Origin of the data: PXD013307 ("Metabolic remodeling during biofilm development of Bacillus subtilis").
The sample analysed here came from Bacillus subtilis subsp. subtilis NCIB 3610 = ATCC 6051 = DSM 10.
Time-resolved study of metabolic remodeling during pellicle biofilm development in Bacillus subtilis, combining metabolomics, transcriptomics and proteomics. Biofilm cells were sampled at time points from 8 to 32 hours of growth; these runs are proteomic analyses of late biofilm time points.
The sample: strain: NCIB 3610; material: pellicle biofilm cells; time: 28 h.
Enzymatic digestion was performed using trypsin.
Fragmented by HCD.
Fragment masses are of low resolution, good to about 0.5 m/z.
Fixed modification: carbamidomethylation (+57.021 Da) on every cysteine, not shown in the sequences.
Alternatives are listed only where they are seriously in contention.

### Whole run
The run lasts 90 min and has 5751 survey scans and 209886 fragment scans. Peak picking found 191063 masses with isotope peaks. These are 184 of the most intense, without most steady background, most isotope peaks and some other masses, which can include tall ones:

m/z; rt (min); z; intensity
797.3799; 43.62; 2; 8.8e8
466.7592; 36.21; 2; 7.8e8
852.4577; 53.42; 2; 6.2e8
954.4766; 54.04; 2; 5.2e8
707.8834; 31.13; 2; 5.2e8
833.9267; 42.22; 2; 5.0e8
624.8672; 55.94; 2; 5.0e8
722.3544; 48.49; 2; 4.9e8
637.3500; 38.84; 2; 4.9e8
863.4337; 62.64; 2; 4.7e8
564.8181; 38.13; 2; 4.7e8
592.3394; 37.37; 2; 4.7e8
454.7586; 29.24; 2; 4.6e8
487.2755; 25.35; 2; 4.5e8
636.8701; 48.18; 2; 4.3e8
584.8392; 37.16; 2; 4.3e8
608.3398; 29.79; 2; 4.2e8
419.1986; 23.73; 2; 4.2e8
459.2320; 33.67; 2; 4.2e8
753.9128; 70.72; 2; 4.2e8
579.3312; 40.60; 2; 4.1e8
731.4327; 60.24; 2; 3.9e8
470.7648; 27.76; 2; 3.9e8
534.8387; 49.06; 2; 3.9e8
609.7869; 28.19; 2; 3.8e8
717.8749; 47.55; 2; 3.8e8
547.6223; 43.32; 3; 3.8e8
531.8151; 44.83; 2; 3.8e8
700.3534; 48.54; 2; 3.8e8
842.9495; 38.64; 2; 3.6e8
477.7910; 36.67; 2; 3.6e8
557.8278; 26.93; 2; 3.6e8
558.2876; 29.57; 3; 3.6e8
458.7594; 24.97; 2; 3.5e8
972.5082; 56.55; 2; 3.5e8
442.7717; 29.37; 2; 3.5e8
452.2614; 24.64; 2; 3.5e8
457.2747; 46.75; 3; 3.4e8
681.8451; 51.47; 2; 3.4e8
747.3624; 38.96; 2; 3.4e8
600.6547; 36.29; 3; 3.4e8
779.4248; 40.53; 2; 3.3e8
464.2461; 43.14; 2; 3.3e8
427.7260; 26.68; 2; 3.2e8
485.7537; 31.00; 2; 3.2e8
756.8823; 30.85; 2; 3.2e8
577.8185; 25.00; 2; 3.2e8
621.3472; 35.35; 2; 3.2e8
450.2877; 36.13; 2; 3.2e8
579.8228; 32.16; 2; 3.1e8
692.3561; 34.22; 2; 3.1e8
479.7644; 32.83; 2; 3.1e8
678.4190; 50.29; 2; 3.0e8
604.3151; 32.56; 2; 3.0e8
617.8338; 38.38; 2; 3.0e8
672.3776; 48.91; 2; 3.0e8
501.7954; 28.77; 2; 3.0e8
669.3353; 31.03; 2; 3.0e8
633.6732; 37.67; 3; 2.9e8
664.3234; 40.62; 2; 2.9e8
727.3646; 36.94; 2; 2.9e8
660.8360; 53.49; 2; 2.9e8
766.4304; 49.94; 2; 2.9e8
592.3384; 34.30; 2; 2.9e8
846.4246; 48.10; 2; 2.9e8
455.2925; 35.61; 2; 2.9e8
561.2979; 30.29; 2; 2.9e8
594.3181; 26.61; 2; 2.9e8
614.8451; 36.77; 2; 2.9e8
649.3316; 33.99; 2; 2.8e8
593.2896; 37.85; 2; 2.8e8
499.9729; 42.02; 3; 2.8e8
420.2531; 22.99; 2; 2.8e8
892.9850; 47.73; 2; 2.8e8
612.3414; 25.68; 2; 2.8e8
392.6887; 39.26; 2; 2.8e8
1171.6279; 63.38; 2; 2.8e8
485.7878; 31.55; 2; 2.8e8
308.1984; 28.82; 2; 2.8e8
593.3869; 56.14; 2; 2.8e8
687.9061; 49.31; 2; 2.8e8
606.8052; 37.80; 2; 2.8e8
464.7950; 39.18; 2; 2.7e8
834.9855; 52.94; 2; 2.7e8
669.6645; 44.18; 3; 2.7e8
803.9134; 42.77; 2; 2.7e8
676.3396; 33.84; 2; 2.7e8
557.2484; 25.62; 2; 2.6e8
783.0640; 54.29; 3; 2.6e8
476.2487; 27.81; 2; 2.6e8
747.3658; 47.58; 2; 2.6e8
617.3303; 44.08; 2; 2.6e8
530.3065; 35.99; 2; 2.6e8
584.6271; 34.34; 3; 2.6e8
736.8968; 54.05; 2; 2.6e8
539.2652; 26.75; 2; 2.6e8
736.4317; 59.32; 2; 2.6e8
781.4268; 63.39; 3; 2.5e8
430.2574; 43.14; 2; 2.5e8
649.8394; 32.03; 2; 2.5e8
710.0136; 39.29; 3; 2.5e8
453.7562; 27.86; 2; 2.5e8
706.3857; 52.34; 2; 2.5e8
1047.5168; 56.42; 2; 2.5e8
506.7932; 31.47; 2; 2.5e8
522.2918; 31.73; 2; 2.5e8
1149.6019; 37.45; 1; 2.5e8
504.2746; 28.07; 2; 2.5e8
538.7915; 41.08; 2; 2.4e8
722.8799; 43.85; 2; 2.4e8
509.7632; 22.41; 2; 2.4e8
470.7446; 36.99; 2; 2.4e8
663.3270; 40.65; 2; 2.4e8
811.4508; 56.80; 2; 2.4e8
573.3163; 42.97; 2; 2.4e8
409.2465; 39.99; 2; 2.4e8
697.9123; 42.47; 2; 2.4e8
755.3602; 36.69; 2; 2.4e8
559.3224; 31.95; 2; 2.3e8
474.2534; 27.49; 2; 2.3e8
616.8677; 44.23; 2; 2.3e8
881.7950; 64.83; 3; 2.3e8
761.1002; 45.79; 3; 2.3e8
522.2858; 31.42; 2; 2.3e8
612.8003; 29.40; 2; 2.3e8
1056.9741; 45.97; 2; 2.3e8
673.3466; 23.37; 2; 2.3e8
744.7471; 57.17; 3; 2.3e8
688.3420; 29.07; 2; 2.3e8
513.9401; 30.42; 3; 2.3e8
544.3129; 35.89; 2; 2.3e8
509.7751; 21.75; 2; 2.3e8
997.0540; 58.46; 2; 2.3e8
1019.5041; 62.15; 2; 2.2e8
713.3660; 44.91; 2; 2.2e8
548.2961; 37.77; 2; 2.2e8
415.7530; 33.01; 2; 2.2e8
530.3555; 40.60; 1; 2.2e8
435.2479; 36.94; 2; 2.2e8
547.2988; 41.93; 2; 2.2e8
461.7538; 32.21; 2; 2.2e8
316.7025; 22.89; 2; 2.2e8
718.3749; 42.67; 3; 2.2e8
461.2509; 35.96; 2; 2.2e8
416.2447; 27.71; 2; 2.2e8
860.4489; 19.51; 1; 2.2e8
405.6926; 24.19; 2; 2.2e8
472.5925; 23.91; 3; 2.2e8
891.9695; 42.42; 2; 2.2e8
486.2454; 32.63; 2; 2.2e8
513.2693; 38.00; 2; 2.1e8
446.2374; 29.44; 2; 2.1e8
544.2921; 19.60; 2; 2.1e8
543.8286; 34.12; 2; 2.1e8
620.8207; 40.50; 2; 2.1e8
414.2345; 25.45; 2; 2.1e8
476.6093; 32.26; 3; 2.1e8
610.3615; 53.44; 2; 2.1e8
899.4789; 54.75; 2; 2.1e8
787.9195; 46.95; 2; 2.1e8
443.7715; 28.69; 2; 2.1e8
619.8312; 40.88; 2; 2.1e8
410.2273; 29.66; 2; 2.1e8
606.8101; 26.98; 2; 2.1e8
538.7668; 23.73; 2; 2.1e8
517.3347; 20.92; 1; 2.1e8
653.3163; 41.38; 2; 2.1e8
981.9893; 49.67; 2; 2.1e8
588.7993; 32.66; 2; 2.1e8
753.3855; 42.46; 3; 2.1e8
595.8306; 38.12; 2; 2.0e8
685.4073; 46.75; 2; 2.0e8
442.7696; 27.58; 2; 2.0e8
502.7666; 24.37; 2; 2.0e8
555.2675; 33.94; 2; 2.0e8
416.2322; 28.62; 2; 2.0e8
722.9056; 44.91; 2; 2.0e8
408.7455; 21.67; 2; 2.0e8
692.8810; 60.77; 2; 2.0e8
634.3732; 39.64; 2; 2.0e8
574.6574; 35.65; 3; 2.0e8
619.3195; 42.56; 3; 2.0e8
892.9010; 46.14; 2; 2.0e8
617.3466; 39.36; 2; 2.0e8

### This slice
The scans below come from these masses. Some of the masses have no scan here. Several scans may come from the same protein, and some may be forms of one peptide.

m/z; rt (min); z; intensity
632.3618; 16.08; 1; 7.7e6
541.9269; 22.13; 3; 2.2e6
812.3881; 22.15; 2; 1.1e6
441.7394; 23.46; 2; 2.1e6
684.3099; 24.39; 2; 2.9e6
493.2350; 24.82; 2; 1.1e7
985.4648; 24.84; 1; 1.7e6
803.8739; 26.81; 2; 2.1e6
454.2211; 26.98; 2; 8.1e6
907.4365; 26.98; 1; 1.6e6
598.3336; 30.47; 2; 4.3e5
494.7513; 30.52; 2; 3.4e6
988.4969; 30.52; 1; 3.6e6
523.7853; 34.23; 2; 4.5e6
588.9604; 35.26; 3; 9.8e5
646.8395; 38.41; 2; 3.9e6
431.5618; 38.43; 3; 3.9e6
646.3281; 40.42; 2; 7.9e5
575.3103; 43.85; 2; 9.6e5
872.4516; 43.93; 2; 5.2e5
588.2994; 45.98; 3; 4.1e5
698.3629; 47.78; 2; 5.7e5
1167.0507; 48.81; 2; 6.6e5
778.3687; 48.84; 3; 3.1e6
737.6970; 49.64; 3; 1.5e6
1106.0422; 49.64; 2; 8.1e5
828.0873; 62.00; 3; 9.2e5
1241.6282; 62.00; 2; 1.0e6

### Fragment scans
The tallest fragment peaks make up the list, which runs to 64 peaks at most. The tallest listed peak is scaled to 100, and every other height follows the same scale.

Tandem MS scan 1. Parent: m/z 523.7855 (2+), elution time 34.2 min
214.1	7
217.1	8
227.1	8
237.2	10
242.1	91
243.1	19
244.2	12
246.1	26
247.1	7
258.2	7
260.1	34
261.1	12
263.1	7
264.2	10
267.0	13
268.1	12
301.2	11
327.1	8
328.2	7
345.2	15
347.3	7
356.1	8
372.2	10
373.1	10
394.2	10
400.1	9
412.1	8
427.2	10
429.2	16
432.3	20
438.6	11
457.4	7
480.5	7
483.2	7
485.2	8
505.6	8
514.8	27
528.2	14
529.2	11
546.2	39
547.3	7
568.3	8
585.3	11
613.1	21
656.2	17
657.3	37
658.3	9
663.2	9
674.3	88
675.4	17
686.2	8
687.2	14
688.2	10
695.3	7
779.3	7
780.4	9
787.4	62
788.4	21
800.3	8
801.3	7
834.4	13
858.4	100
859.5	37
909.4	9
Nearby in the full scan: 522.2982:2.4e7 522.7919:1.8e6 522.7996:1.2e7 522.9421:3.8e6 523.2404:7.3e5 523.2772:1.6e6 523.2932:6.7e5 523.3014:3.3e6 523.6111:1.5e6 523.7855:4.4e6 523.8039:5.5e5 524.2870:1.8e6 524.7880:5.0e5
Explained peaks:
246.1: y2 +VK
432.3: y3 +W
546.2: y4 +N
674.3: y5 +Q
787.4: y6 +I
394.2: y6^2
858.4: y7 +A
260.1: b3 +STA
373.1: b4 +I
657.3: y5-NH3
242.1: b3-H2O
356.1: b4-NH3
483.2: b5-H2O
345.2: a4
514.8: prec-H2O^2
547.3: y4 iso1
658.3: y5-NH3 iso1
675.4: y5 iso1
788.4: y6 iso1
859.5: y7 iso1
Suggested sequence: STAIQNWVK
Certainty: firm, 99%
Not ruled out: none found
Source protein: Uncharacterized protein YkrK (ykrK, O31656)

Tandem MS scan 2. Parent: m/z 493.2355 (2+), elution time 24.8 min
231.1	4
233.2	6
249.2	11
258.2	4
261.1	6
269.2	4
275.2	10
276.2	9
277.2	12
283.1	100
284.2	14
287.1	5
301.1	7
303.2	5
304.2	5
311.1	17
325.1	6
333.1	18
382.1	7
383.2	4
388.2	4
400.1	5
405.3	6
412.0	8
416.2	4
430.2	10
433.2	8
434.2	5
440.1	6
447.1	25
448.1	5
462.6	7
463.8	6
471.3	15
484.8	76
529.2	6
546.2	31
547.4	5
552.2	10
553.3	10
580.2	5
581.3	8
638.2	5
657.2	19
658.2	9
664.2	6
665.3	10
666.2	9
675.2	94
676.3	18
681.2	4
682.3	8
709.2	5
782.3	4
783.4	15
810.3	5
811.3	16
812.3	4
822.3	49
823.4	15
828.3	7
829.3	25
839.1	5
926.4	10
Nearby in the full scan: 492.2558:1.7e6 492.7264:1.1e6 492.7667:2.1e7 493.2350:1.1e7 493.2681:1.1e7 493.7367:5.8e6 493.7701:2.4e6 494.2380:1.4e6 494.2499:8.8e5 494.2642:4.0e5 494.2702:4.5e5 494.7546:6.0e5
Explained peaks:
333.1: y3 +GEK
447.1: y4 +N
546.2: y5 +V
675.2: y6 +E
822.3: y7 +F
311.1: b2 +YF
440.1: b3 +E
258.2: y2-H2O
430.2: y4-NH3
529.2: y5-NH3
657.2: y6-H2O
283.1: a2
682.3: a6
811.3: a7
448.1: y4 iso1
547.4: y5 iso1
676.3: y6 iso1
823.4: y7 iso1
Suggested sequence: YFEVNGEK
Certainty: firm, 99%
Not ruled out: none found
Source protein: Uncharacterized protein YkuJ (ykuJ, O34588)

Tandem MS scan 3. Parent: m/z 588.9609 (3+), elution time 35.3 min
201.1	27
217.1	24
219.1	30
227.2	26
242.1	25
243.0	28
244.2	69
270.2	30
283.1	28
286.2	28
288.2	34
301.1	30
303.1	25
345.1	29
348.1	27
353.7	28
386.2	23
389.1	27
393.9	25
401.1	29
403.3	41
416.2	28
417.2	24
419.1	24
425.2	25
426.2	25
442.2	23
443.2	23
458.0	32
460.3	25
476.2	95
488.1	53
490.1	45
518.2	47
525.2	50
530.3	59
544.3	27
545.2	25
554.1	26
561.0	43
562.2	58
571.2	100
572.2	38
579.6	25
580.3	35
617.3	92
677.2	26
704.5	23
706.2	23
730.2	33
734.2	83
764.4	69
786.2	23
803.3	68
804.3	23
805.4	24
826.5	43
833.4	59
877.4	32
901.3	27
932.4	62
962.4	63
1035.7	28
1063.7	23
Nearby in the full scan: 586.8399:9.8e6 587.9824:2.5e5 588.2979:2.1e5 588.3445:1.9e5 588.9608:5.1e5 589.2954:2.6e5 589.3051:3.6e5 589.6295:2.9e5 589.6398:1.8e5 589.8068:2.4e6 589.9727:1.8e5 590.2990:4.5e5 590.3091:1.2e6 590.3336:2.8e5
Explained peaks:
303.1: y2 +QR
416.2: y3 +L
530.3: y4 +N
617.3: y5 +S
803.3: y6 +W
932.4: y7 +E
826.5: y13^2
571.2: b5
286.2: b5^2
734.2: b6 +Y
833.4: b7 +V
962.4: b8 +E
572.2: b5 iso1
804.3: y6 iso1
Suggested sequence: IADRDYVEWSNLQR
Certainty: firm, 99%
Not ruled out: none found
Source protein: Sulfur carrier protein ThiS adenylyltransferase (thiF, O31619)

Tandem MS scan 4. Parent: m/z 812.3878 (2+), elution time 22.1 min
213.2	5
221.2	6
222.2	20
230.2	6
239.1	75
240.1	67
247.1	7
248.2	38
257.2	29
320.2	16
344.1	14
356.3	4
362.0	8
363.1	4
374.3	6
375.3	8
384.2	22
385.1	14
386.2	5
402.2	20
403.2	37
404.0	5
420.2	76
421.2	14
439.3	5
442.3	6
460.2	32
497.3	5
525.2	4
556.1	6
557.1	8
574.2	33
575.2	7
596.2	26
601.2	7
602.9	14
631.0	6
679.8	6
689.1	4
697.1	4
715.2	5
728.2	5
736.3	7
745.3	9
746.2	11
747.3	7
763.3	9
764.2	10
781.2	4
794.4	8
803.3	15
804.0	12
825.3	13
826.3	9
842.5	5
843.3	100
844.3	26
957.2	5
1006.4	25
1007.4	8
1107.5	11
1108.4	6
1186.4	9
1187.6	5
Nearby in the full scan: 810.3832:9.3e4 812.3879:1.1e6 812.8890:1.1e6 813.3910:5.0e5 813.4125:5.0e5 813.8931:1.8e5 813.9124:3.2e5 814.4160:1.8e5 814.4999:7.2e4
Explained peaks:
248.2: y2 +TK
363.1: y3 +D
460.2: y4 +P
574.2: y5 +N
689.1: y6 +D
746.2: y7 +G
843.3: y8 +P
1006.4: y9 +Y
1107.5: y10 +T
602.9: y11^2 +P
257.2: b2 +QK
420.2: b3 +Y
230.2: y2-H2O
728.2: y7-H2O
825.3: y8-H2O
239.1: b2-H2O
402.2: b3-H2O
403.2: b3-NH3
601.2: b5-NH3
763.3: b6-H2O
764.2: b6-NH3
803.3: prec-H2O^2
404.0: b3-NH3 iso1
421.2: b3 iso1
575.2: y5 iso1
747.3: y7 iso1
844.3: y8 iso1
1007.4: y9 iso1
1108.4: y10 iso1
Suggested sequence: QKYPTYPGDNPDTK
Certainty: firm, 99%
Not ruled out: none found
Source protein: Uncharacterized protein (zpbU, S5DQ55)

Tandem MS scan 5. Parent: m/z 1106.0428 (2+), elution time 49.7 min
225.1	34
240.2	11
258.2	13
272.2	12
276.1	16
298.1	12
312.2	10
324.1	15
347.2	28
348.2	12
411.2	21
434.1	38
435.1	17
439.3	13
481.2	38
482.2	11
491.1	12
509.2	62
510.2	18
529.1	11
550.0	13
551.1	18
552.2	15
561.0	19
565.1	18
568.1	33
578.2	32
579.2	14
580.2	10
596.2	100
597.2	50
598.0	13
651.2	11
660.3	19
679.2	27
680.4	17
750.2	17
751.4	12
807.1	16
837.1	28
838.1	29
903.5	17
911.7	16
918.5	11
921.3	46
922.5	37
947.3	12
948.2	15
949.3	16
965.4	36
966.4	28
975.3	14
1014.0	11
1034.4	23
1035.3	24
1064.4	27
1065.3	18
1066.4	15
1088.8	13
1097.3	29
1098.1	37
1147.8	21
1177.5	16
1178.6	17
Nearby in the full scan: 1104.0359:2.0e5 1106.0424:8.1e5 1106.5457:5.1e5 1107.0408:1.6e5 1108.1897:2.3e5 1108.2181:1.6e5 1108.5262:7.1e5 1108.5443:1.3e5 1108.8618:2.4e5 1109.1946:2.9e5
Explained peaks:
276.1: y2 +EK
347.2: y3 +A
434.1: y4 +S
565.1: y5 +M
679.2: y6 +N
750.2: y7 +A
837.1: y8 +S
965.4: y9 +Q
1064.4: y10 +V
1177.5: y11 +L
509.2: b5
596.2: b6 +S
921.3: b9 +PLD
1034.4: b10 +I
947.3: y9-H2O
225.1: b3-H2O
491.1: b5-H2O
578.2: b6-H2O
481.2: a5
568.1: a6
510.2: b5 iso1
597.2: b6 iso1
966.4: y9 iso1
1065.3: y10 iso1
Suggested sequence: GQGEHSPLDILVQSANMSAEK
Certainty: firm, 99%
Not ruled out: none found
Source protein: Uncharacterized protein YkrK (ykrK, O31656)

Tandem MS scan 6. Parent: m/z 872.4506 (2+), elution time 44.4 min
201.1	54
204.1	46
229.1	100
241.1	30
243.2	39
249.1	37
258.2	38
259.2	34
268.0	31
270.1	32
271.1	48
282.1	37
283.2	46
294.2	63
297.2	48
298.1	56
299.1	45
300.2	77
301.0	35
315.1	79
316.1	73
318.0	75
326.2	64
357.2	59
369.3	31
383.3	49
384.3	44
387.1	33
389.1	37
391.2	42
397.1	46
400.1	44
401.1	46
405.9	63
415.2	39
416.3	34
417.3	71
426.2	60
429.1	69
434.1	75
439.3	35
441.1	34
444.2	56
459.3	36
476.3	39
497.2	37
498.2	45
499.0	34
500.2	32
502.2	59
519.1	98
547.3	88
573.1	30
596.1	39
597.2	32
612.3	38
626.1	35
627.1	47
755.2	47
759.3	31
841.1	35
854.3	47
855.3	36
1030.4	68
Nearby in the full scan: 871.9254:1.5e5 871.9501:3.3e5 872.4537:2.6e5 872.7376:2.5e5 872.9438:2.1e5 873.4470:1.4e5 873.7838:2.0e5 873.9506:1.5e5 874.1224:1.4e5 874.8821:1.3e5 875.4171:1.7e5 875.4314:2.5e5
Explained peaks: no ion series assigned
Suggested sequence: unassigned

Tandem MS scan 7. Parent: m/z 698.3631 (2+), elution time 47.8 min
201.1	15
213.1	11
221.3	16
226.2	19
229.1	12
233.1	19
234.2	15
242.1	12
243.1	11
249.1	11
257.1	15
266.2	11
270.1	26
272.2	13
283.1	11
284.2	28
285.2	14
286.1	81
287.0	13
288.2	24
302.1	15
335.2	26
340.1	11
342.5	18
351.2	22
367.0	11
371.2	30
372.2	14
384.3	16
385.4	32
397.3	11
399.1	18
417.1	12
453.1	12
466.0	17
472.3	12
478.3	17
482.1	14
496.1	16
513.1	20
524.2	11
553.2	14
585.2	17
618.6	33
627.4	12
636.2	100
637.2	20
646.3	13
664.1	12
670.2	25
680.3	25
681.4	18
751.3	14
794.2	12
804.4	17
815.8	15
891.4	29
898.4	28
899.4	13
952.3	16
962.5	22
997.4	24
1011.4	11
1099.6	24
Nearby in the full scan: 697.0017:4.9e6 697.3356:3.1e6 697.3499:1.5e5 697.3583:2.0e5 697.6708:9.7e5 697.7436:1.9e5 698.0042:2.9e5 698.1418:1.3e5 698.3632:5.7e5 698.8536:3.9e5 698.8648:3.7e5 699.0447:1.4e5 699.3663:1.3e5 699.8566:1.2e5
Explained peaks:
335.2: y3 +TSK
482.1: y4 +F
636.2: y6 +PG
751.3: y7 +D
898.4: y8 +F
997.4: y9 +V
286.1: b3 +IGD
399.1: b4 +I
627.4: b6-H2O
371.2: a4
637.2: y6 iso1
899.4: y8 iso1
Suggested sequence: IGDIVFDPGFTSK
Certainty: firm, 99%
Not ruled out: none found
Source protein: Sensor histidine kinase GlnK (glnK, P40758)

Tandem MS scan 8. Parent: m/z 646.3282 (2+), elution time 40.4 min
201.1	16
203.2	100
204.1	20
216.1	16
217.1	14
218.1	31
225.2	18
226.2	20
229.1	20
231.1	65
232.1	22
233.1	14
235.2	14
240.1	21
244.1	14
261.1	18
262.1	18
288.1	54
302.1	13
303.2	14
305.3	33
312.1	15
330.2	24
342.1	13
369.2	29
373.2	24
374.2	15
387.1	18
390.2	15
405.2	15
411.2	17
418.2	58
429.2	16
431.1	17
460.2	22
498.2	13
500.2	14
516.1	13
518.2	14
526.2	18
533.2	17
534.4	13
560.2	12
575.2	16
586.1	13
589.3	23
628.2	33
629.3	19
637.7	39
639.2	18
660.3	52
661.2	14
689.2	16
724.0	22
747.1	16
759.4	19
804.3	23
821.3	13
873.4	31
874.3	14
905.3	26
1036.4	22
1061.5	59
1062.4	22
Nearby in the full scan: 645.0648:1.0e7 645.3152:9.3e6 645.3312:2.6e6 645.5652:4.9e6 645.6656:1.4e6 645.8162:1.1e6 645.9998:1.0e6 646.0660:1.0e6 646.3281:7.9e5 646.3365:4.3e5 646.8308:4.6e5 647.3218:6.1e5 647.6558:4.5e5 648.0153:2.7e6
Explained peaks:
288.1: y2 +LR
460.2: y4 +AT
589.3: y5 +E
660.3: y6 +A
759.4: y7 +V
873.4: y8 +N
1061.5: y10 +GM
231.1: b2 +MV
533.2: b5 +GMN
516.1: b5-NH3
203.2: a2
637.7: prec-H2O^2
661.2: y6 iso1
874.3: y8 iso1
1062.4: y10 iso1
Suggested sequence: MVGMNVAEATLR
Certainty: firm, 99%
Not ruled out: none found
Source protein: Uncharacterized protein YisX (yisX, O06733)

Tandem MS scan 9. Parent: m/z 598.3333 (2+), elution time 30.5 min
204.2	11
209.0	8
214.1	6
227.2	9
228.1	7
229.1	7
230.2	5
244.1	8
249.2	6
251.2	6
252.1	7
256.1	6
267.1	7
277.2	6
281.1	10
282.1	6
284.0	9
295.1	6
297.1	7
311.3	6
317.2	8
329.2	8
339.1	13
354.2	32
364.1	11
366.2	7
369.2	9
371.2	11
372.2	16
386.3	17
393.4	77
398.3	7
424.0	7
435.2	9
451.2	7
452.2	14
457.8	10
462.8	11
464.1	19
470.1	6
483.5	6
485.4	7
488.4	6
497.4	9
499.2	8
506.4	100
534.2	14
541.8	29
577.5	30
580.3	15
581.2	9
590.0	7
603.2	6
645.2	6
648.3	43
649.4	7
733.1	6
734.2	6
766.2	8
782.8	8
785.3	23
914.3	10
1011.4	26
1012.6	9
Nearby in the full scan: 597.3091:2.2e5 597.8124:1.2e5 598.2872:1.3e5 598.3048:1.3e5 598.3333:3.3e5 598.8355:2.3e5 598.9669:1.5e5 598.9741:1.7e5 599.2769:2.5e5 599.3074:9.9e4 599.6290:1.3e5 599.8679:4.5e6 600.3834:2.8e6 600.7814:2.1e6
Explained peaks:
464.1: y4
648.3: y6 +AI
785.3: y7 +H
393.4: y7^2
914.3: y8 +E
457.8: y8^2
1011.4: y9 +P
506.4: y9^2
541.8: y10^2 +A
282.1: b3 +IAP
649.4: y6 iso1
1012.6: y9 iso1
Suggested sequence: IAPEHAIAFAR
Certainty: firm, 99%
Not ruled out: none found
Source protein: Uncharacterized protein YisX (yisX, O06733)

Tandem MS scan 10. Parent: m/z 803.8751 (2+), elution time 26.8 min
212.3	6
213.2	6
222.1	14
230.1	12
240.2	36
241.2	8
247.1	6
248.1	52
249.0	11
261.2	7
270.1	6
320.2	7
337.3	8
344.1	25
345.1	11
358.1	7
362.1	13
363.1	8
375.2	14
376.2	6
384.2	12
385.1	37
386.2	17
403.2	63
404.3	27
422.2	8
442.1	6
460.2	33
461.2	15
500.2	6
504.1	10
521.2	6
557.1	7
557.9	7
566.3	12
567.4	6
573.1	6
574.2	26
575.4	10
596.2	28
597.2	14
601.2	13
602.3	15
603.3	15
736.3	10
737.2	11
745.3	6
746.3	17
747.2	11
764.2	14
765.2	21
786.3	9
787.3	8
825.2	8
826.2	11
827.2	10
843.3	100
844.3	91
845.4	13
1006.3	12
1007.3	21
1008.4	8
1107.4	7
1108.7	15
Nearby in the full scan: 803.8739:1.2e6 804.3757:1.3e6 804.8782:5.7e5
Relative to scan 4, the neutral mass is about 17.03 Da lighter. Shared peaks include that scan's y2, y4, y5, y8, y9 and y10. Shifted by that mass: scan 4's b2 to 240.2, b3 to 403.2.
Explained peaks:
248.1: y2 +TK
460.2: y4 +PD
574.2: y5 +N
843.3: y8 +PGD
1006.3: y9 +Y
1107.4: y10 +T
240.2: b2 +[Gln->pyro-Glu]-QK
403.2: b3 +Y
500.2: b4 +P
601.2: b5 +T
764.2: b6 +Y
230.1: y2-H2O
442.1: y4-H2O
222.1: b2-H2O
385.1: b3-H2O
375.2: a3
736.3: a6
422.2: y8^2 or b7-H2O^2
746.3: y7 or b6-H2O
575.4: y5 iso1
Suggested sequence: [Gln->pyro-Glu]-QKYPTYPGDNPDTK
Certainty: firm, 99%
Not ruled out: none found
Source protein: Uncharacterized protein (zpbU, S5DQ55)

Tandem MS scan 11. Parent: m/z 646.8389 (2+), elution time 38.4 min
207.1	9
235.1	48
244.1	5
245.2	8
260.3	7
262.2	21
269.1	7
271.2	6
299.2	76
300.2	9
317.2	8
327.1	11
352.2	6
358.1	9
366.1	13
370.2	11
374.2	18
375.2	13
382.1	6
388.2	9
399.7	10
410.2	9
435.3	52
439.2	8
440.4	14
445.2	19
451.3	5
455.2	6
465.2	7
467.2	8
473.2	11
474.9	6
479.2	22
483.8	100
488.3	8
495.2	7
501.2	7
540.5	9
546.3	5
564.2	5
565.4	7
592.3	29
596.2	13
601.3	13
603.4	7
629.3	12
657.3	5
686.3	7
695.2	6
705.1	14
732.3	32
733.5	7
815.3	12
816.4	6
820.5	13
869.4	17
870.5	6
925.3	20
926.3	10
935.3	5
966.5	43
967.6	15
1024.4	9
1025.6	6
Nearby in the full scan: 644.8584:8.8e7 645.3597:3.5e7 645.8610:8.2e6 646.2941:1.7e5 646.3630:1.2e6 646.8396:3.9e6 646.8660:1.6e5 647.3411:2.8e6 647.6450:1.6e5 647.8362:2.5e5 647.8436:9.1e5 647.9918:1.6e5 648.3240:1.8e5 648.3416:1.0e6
Explained peaks:
262.2: y2 +DK
488.3: y4 +II
601.3: y5 +L
732.3: y6 +M
869.4: y7 +H
435.3: y7^2
966.5: y8 +P
483.8: y8^2
565.4: y9^2 +Y
327.1: b2 +YY
244.1: y2-H2O
358.1: y3-NH3
299.2: a2
733.5: y6 iso1
870.5: y7 iso1
967.6: y8 iso1
Suggested sequence: YYPHMLIIDK
Certainty: firm, 99%
Not ruled out: none found
Source protein: Uncharacterized protein (zpbU, S5DQ55)

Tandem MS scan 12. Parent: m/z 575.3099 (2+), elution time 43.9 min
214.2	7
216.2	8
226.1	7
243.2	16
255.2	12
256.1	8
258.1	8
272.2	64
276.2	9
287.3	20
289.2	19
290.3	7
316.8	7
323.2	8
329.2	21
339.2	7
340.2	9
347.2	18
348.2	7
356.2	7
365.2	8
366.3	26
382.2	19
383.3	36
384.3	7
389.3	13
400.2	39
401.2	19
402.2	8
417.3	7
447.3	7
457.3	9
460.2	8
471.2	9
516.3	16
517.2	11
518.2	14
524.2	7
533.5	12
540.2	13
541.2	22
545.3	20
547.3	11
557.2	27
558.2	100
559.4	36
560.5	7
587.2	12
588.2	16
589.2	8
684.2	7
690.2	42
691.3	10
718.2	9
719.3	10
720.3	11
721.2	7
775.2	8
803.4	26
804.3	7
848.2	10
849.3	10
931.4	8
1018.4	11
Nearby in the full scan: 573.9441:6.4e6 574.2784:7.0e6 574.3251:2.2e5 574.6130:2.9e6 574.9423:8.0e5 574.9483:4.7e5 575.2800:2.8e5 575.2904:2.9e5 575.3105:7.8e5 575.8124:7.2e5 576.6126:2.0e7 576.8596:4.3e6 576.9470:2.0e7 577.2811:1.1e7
Explained peaks:
276.2: y2 +TR
389.3: y3 +I
559.4: y5 +GI
690.2: y6 +M
803.4: y7 +L
1018.4: y9 +SQ
347.2: b3 +MSQ
460.2: b4 +L
329.2: b3-H2O
560.5: y5 iso1
691.3: y6 iso1
804.3: y7 iso1
Suggested sequence: MSQLMGIITR
Certainty: firm, 99%
Not ruled out: none found
Source protein: Uncharacterized protein YkuJ (ykuJ, O34588)

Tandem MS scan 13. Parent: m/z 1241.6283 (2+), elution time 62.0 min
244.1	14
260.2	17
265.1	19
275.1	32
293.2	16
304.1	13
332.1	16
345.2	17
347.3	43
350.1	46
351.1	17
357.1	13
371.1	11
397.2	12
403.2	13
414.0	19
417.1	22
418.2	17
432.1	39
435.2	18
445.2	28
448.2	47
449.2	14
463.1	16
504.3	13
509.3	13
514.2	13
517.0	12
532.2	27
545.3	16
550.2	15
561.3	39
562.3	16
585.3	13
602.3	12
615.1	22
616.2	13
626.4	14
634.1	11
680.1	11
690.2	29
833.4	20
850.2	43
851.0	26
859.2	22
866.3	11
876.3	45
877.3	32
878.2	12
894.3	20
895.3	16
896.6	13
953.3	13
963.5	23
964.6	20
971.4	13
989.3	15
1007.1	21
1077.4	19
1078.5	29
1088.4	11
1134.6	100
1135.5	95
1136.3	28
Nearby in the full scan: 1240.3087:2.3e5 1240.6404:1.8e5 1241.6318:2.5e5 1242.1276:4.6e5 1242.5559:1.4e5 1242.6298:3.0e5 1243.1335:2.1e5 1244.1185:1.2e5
Explained peaks:
260.2: y2 +LK
347.3: y3 +S
448.2: y4 +T
561.3: y5 +L
690.2: y6 +E
850.2: y7 +C
963.5: y8 +L
1077.4: y9 +N
1134.6: y10 +G
293.2: b2 +EY
350.1: b3 +G
463.1: b4 +L
550.2: b5 +S
894.3: b8 +TNE
833.4: y7-NH3
275.1: b2-H2O
332.1: b3-H2O
445.2: b4-H2O
532.2: b5-H2O
876.3: b8-H2O
989.3: b9-H2O
1088.4: b10-H2O
265.1: a2
435.2: a4
866.3: a8
1078.5: a10
449.2: y4 iso1
562.3: y5 iso1
877.3: b8-H2O iso1
Suggested sequence: EYGLSTNEIVELGNLCELTSLK
Certainty: firm, 99%
Not ruled out: none found
Source protein: Uncharacterized protein YkrK (ykrK, O31656)

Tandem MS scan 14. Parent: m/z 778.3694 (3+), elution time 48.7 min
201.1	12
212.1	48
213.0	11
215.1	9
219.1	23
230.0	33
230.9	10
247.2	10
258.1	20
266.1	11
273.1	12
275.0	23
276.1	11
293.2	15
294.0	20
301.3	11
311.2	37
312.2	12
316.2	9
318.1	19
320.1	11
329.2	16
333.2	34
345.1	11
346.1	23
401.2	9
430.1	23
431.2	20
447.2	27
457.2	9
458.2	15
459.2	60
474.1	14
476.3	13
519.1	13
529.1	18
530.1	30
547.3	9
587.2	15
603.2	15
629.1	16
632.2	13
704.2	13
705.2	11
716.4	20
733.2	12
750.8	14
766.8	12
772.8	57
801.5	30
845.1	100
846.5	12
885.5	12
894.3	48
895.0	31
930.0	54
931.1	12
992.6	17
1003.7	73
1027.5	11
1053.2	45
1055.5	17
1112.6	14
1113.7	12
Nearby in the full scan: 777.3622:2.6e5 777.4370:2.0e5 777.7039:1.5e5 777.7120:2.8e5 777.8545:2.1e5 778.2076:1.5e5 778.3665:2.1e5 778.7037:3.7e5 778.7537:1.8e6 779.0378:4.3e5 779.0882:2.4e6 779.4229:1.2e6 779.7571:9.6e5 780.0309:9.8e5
Explained peaks:
345.1: y3 +LGR
587.2: y5 +IE
716.4: y6 +E
1055.5: y9 +PLE
1112.6: y10 +G
733.2: b6
457.2: y4-NH3
318.1: b3-H2O
1113.7: y10 iso1
Suggested sequence: YGDHFIEQACGPLEEIELGR
Certainty: good, 90%
Not ruled out: none found
Source protein: Uncharacterized protein (zpbU, S5DQ55)

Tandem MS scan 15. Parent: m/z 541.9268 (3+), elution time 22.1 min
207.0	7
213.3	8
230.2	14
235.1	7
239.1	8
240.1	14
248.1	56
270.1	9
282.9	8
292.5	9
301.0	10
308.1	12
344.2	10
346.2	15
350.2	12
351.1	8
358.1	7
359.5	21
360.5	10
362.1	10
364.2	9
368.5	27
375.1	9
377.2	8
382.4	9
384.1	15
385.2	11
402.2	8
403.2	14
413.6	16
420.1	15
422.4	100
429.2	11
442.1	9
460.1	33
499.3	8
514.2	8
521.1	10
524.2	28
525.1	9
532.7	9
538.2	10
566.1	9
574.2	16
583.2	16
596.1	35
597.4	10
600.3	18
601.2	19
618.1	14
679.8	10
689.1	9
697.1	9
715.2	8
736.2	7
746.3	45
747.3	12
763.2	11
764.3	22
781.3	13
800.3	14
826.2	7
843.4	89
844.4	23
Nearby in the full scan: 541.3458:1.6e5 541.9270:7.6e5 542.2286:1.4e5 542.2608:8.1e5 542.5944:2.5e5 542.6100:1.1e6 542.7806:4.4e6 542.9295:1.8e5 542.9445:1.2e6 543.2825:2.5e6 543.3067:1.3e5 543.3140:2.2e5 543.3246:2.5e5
Same neutral mass as scan 4, in a different charge state and at about the same time. Shared peaks include that scan's b3, y2, y4, y5, y7 and y8.
Explained peaks:
248.1: y2 +TK
460.1: y4 +PD
574.2: y5 +N
746.3: y7 +GD
843.4: y8 +P
422.4: y8^2
420.1: b3 +QKY
618.1: b5 +PT
781.3: b6 +Y
583.2: b10^2
442.1: y4-H2O
826.2: y8-NH3
239.1: b2-H2O
600.3: b5-H2O
601.2: b5-NH3
764.3: b6-NH3
689.1: y6 or b12^2
747.3: y7 iso1
844.4: y8 iso1
Suggested sequence: QKYPTYPGDNPDTK
Certainty: firm, 99%
Not ruled out: none found
Source protein: Uncharacterized protein (zpbU, S5DQ55)

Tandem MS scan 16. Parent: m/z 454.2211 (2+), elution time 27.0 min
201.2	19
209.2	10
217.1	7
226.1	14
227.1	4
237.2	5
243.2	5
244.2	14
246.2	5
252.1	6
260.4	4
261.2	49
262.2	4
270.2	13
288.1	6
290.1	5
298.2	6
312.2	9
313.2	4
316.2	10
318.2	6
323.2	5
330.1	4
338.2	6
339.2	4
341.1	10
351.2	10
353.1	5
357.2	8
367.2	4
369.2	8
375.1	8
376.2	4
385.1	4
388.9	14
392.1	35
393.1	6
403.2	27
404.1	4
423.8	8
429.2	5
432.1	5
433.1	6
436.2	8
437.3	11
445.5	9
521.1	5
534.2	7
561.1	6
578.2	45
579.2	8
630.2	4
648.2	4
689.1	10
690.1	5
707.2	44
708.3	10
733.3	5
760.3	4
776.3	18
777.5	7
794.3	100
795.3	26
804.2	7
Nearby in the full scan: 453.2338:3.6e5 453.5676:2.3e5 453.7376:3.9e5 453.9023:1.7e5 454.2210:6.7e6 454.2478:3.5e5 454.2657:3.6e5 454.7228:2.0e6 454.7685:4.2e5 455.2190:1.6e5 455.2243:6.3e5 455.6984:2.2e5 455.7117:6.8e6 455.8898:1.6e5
Explained peaks:
261.2: y2 +NK
392.1: y3 +M
578.2: y4 +W
707.2: y5 +E
794.3: y6 +S
201.2: b2 +LS
330.1: b3 +E
243.2: y2-H2O
244.2: y2-NH3
375.1: y3-NH3
776.3: y6-H2O
312.2: b3-H2O
733.3: a6
445.5: prec-H2O^2
393.1: y3 iso1
579.2: y4 iso1
708.3: y5 iso1
777.5: y6-H2O iso1
795.3: y6 iso1
Suggested sequence: LSEWMNK
Certainty: good, 95%
Not ruled out: none found
Source protein: Uncharacterized protein (zpbU, S5DQ55)

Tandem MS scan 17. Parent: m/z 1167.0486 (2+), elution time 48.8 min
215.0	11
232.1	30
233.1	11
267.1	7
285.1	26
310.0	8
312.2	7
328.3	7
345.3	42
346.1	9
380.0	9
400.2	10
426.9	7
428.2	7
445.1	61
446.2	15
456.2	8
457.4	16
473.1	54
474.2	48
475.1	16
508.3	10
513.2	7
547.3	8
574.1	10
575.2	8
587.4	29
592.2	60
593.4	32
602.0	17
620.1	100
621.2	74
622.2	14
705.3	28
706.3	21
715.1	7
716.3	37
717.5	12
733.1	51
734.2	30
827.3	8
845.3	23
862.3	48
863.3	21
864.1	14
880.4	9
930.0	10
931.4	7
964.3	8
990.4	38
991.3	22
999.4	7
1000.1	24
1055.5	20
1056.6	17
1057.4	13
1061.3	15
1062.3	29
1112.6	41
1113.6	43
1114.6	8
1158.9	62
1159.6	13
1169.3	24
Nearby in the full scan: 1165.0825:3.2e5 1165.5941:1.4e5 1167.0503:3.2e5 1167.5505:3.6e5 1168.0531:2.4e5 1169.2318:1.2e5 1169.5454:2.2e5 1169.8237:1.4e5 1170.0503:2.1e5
The same neutral mass as scan 14, in a different charge state and at about the same time. The peaks in common include scan 14's y3, y5, y6, y9 and y10.
Explained peaks:
232.1: y2 +GR
345.3: y3 +L
587.4: y5 +IE
716.3: y6 +E
1055.5: y9 +PLE
1112.6: y10 +G
931.4: y16^2
999.4: y17^2 +H
473.1: b4
620.1: b5 +F
862.3: b7 +IE
990.4: b8 +Q
1061.3: b9 +A
215.0: y2-NH3
456.2: y4-H2O
827.3: y7-H2O
445.1: a4
592.2: a5
705.3: a6
845.3: y7 or b7-NH3
717.5: y6 iso1
863.3: b7 iso1
991.3: b8 iso1
Suggested sequence: YGDHFIEQACGPLEEIELGR
Certainty: firm, 99%
Not ruled out: none found
Source protein: Uncharacterized protein (zpbU, S5DQ55)

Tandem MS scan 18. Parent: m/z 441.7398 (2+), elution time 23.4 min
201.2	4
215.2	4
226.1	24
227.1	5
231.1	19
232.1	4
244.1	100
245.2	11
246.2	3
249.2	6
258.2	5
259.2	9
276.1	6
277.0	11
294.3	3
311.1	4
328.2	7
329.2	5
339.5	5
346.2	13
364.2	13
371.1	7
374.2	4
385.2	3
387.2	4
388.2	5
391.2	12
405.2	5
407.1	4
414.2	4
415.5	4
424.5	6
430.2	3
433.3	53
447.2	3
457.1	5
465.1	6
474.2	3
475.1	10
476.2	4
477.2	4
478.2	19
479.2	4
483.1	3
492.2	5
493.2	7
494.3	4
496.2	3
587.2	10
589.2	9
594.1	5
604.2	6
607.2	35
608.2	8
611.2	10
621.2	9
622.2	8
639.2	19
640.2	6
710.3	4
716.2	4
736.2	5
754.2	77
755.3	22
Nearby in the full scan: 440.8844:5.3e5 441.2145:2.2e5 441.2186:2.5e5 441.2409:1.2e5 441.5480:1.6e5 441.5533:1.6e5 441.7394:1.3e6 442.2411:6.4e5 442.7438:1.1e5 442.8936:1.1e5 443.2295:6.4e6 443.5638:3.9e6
Explained peaks:
244.1: y2 +PK
391.2: y3 +F
478.2: y4 +S
607.2: y5 +E
754.2: y6 +F
276.1: b2 +KF
405.2: b3 +E
492.2: b4 +S
639.2: b5 +F
226.1: y2-H2O
589.2: y5-H2O
259.2: b2-NH3
387.2: b3-H2O
388.2: b3-NH3
474.2: b4-H2O
475.1: b4-NH3
621.2: b5-H2O
611.2: a5
476.2: b4-NH3 iso1
479.2: y4 iso1
608.2: y5 iso1
640.2: b5 iso1
755.3: y6 iso1
Suggested sequence: KFESFPK
Certainty: firm, 99%
Not ruled out: none found
Source protein: Uncharacterized protein (zpbU, S5DQ55)

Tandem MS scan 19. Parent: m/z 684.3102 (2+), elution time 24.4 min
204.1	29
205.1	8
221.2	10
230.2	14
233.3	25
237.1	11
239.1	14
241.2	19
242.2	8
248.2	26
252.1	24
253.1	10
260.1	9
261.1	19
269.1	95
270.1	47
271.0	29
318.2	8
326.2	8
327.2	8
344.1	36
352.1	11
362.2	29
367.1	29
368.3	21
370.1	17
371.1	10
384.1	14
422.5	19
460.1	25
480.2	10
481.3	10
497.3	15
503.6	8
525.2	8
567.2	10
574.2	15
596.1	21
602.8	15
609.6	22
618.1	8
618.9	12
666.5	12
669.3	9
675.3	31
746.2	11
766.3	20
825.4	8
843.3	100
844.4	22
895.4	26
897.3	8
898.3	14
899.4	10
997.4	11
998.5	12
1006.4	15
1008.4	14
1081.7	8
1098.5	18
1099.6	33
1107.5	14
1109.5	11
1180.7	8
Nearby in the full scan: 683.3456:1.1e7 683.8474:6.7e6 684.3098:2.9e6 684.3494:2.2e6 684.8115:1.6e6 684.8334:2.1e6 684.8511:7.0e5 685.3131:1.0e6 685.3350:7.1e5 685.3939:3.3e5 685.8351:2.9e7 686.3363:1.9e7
Relative to scan 15, this peptide measures about 256.15 Da lighter. Shared peaks include scan 15's y2, y4, y5, y7 and y8. Moved by the same mass: scan 15's b5 to 362.2 (b3 here), b6 to 525.2 (b4 here).
Explained peaks:
248.2: y2 +TK
460.1: y4 +PD
574.2: y5 +N
746.2: y7 +GD
843.3: y8 +P
1006.4: y9 +Y
503.6: y9^2
1107.5: y10 +T
602.8: y11^2 +P
261.1: b2 +YP
362.2: b3 +T
525.2: b4 +Y
230.2: y2-H2O
825.4: y8-H2O
344.1: b3-H2O
497.3: a4
766.3: a7
675.3: prec-H2O^2
844.4: y8 iso1
Suggested sequence: YPTYPGDNPDTK
Certainty: firm, 99%
Not ruled out: none found
Source protein: Uncharacterized protein (zpbU, S5DQ55)

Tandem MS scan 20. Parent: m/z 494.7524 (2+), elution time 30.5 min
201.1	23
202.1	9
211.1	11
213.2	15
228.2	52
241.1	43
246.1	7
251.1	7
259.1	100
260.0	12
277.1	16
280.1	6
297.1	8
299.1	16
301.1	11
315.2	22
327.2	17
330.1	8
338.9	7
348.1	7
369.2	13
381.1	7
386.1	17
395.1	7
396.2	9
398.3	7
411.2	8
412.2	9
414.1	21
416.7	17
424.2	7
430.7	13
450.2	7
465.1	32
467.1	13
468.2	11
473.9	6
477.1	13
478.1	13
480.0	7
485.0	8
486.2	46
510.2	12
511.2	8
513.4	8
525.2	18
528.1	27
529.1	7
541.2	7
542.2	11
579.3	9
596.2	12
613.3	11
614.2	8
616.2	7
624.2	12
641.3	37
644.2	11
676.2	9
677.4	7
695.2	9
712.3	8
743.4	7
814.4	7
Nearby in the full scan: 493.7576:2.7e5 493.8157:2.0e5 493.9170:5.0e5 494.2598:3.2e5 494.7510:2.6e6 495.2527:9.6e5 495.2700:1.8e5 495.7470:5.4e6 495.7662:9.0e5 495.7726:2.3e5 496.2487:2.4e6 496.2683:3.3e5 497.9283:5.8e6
Explained peaks:
277.1: y2 +EE
348.1: y3 +A
228.2: b2 +VQ
327.2: b3 +V
414.1: b4 +S
528.1: b5 +N
641.3: b6 +L
712.3: b7 +A
259.1: y2-H2O
330.1: y3-H2O
644.2: y6-H2O
743.4: y7-H2O
211.1: b2-NH3
396.2: b4-H2O
510.2: b5-H2O
299.1: a3
529.1: b5 iso1
Suggested sequence: VQVSNLAEE
Certainty: firm, 99%
Not ruled out: none found
Source protein: Uncharacterized protein (zpbU, S5DQ55)

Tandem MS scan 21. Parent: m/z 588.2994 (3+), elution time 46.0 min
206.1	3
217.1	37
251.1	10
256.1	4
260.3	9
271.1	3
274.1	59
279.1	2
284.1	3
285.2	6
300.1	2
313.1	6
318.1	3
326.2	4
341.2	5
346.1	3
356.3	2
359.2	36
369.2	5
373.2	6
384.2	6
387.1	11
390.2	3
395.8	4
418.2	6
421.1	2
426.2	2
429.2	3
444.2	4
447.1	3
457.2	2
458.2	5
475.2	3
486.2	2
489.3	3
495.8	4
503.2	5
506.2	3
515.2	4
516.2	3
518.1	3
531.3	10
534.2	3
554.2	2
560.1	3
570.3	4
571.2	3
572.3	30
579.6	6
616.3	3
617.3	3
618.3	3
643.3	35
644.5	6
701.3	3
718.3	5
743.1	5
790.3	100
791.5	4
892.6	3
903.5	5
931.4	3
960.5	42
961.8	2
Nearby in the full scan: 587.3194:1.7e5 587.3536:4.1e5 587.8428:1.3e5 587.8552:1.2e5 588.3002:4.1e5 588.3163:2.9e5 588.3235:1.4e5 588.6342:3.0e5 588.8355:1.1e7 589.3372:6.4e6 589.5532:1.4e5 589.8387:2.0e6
Explained peaks:
284.1: y2 +HK
518.1: y4 +AY
718.3: y6 +TV
931.4: y8 +NV
387.1: y10^3 +LD
743.1: y13^2 +PVE
279.1: b2 +MF
475.2: b4 +PV
251.1: a2
Suggested sequence: MFPVELDNVTVAYHK
Certainty: good, 90%
Not ruled out: none found
Source protein: Manganese transport system ATP-binding protein MntB (mntB, O34338)

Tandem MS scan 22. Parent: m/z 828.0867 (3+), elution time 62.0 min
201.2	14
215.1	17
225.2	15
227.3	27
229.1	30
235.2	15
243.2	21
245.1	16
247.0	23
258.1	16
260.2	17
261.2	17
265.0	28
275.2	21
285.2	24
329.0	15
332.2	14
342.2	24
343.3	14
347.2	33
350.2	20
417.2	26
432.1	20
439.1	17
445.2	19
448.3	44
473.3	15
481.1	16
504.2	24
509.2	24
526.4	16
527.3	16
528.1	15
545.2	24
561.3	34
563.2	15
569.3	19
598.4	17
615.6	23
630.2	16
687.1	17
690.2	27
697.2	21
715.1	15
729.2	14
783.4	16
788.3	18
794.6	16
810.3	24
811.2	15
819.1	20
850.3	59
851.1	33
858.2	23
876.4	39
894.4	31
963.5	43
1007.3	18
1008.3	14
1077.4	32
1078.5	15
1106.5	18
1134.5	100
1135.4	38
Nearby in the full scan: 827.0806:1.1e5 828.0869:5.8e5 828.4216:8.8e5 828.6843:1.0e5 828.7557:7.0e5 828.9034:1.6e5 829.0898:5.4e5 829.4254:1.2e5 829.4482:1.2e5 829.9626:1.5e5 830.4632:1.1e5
The same neutral mass as scan 13, in a different charge state and at about the same time. Shared peaks include that scan's y3, y4, y5, y6, y7, y8, y9 and y10.
Explained peaks:
260.2: y2 +LK
347.2: y3 +S
448.3: y4 +T
561.3: y5 +L
690.2: y6 +E
850.3: y7 +C
963.5: y8 +L
1077.4: y9 +N
1134.5: y10 +G
350.2: b3 +EYG
894.4: b8
1007.3: b9 +I
1106.5: b10 +V
445.2: b4-H2O
876.4: b8-H2O
265.0: a2
851.1: y7 iso1
1008.3: b9 iso1
1078.5: y9 iso1
1135.4: y10 iso1
Suggested sequence: EYGLSTNEIVELGNLCELTSLK
Certainty: firm, 99%
Not ruled out: none found
Source protein: Uncharacterized protein YkrK (ykrK, O31656)

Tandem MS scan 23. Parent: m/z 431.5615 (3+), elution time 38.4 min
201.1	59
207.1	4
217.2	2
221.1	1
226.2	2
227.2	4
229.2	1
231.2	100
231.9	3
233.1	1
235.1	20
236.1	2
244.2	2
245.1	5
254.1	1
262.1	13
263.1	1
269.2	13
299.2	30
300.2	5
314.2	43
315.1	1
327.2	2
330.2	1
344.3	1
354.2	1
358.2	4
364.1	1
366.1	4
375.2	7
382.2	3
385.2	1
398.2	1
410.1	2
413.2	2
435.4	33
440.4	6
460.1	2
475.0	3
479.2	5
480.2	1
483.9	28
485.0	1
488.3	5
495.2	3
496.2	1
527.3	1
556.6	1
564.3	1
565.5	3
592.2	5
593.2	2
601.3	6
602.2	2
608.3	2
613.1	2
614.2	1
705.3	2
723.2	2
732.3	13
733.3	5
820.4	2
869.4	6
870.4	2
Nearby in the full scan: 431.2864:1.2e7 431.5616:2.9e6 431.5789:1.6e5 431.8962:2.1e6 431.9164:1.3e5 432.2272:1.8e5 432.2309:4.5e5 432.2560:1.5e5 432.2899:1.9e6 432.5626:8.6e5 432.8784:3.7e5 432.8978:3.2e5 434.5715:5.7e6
Same neutral mass as scan 11, in a different charge state and at about the same time. Shared peaks include scan 11's b2, y2, y4, y5, y6, y7, y7^2 and y8^2.
Explained peaks:
262.1: y2 +DK
375.2: y3 +I
488.3: y4 +I
601.3: y5 +L
732.3: y6 +M
869.4: y7 +H
435.4: y7^2
483.9: y8^2 +P
327.2: b2 +YY
244.2: y2-H2O
299.2: a2
602.2: y5 iso1
733.3: y6 iso1
870.4: y7 iso1
Suggested sequence: YYPHMLIIDK
Certainty: firm, 99%
Not ruled out: none found
Source protein: Uncharacterized protein (zpbU, S5DQ55)

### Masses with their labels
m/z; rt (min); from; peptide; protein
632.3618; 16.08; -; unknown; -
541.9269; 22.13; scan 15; QKYPTYPGDNPDTK; zpbU
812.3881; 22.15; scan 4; QKYPTYPGDNPDTK; zpbU
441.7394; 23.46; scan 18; KFESFPK; zpbU
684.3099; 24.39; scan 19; YPTYPGDNPDTK; zpbU
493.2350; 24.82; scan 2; YFEVNGEK; ykuJ
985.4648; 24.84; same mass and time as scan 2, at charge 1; YFEVNGEK; ykuJ
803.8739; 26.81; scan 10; [Gln->pyro-Glu]-QKYPTYPGDNPDTK; zpbU
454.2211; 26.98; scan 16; LSEWMNK; zpbU
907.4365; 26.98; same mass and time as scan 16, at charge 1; LSEWMNK; zpbU
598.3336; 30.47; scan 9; IAPEHAIAFAR; yisX
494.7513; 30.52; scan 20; VQVSNLAEE; zpbU
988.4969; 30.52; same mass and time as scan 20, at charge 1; VQVSNLAEE; zpbU
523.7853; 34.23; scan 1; STAIQNWVK; ykrK
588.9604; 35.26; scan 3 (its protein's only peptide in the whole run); IADRDYVEWSNLQR; thiF (rests on one peptide)
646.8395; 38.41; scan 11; YYPHMLIIDK; zpbU
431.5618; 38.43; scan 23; YYPHMLIIDK; zpbU
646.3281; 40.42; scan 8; MVGMNVAEATLR; yisX
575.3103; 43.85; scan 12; MSQLMGIITR; ykuJ
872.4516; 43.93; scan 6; unknown; -
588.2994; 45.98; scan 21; MFPVELDNVTVAYHK; mntB
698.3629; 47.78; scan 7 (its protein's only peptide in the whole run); IGDIVFDPGFTSK; glnK (rests on one peptide)
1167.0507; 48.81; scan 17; YGDHFIEQACGPLEEIELGR; zpbU
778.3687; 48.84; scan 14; YGDHFIEQACGPLEEIELGR; zpbU
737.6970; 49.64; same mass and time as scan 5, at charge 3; GQGEHSPLDILVQSANMSAEK; ykrK
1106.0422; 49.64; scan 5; GQGEHSPLDILVQSANMSAEK; ykrK
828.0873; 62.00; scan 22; EYGLSTNEIVELGNLCELTSLK; ykrK
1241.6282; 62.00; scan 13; EYGLSTNEIVELGNLCELTSLK; ykrK

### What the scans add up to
- Scans 1, 5, 13 and 22: 3 peptides of Uncharacterized protein YkrK (ykrK, O31656). These scans cover residues 20-40 and 62-92 of its 233 residues.
- Scans 2 and 12: 2 peptides of Uncharacterized protein YkuJ (ykuJ, O34588). These scans cover residues 1-10 and 28-35 of its 79 residues.
- Scans 4, 10, 11, 14, 15, 16, 17, 18, 19, 20 and 23: 7 peptides of Uncharacterized protein (zpbU, S5DQ55). These scans cover residues 10-16, 31-60, 66-86 and 103-111 of its 111 residues.
- Scans 8 and 9: 2 peptides of Uncharacterized protein YisX (yisX, O06733). These scans cover residues 100-111 and 195-205 of its 212 residues.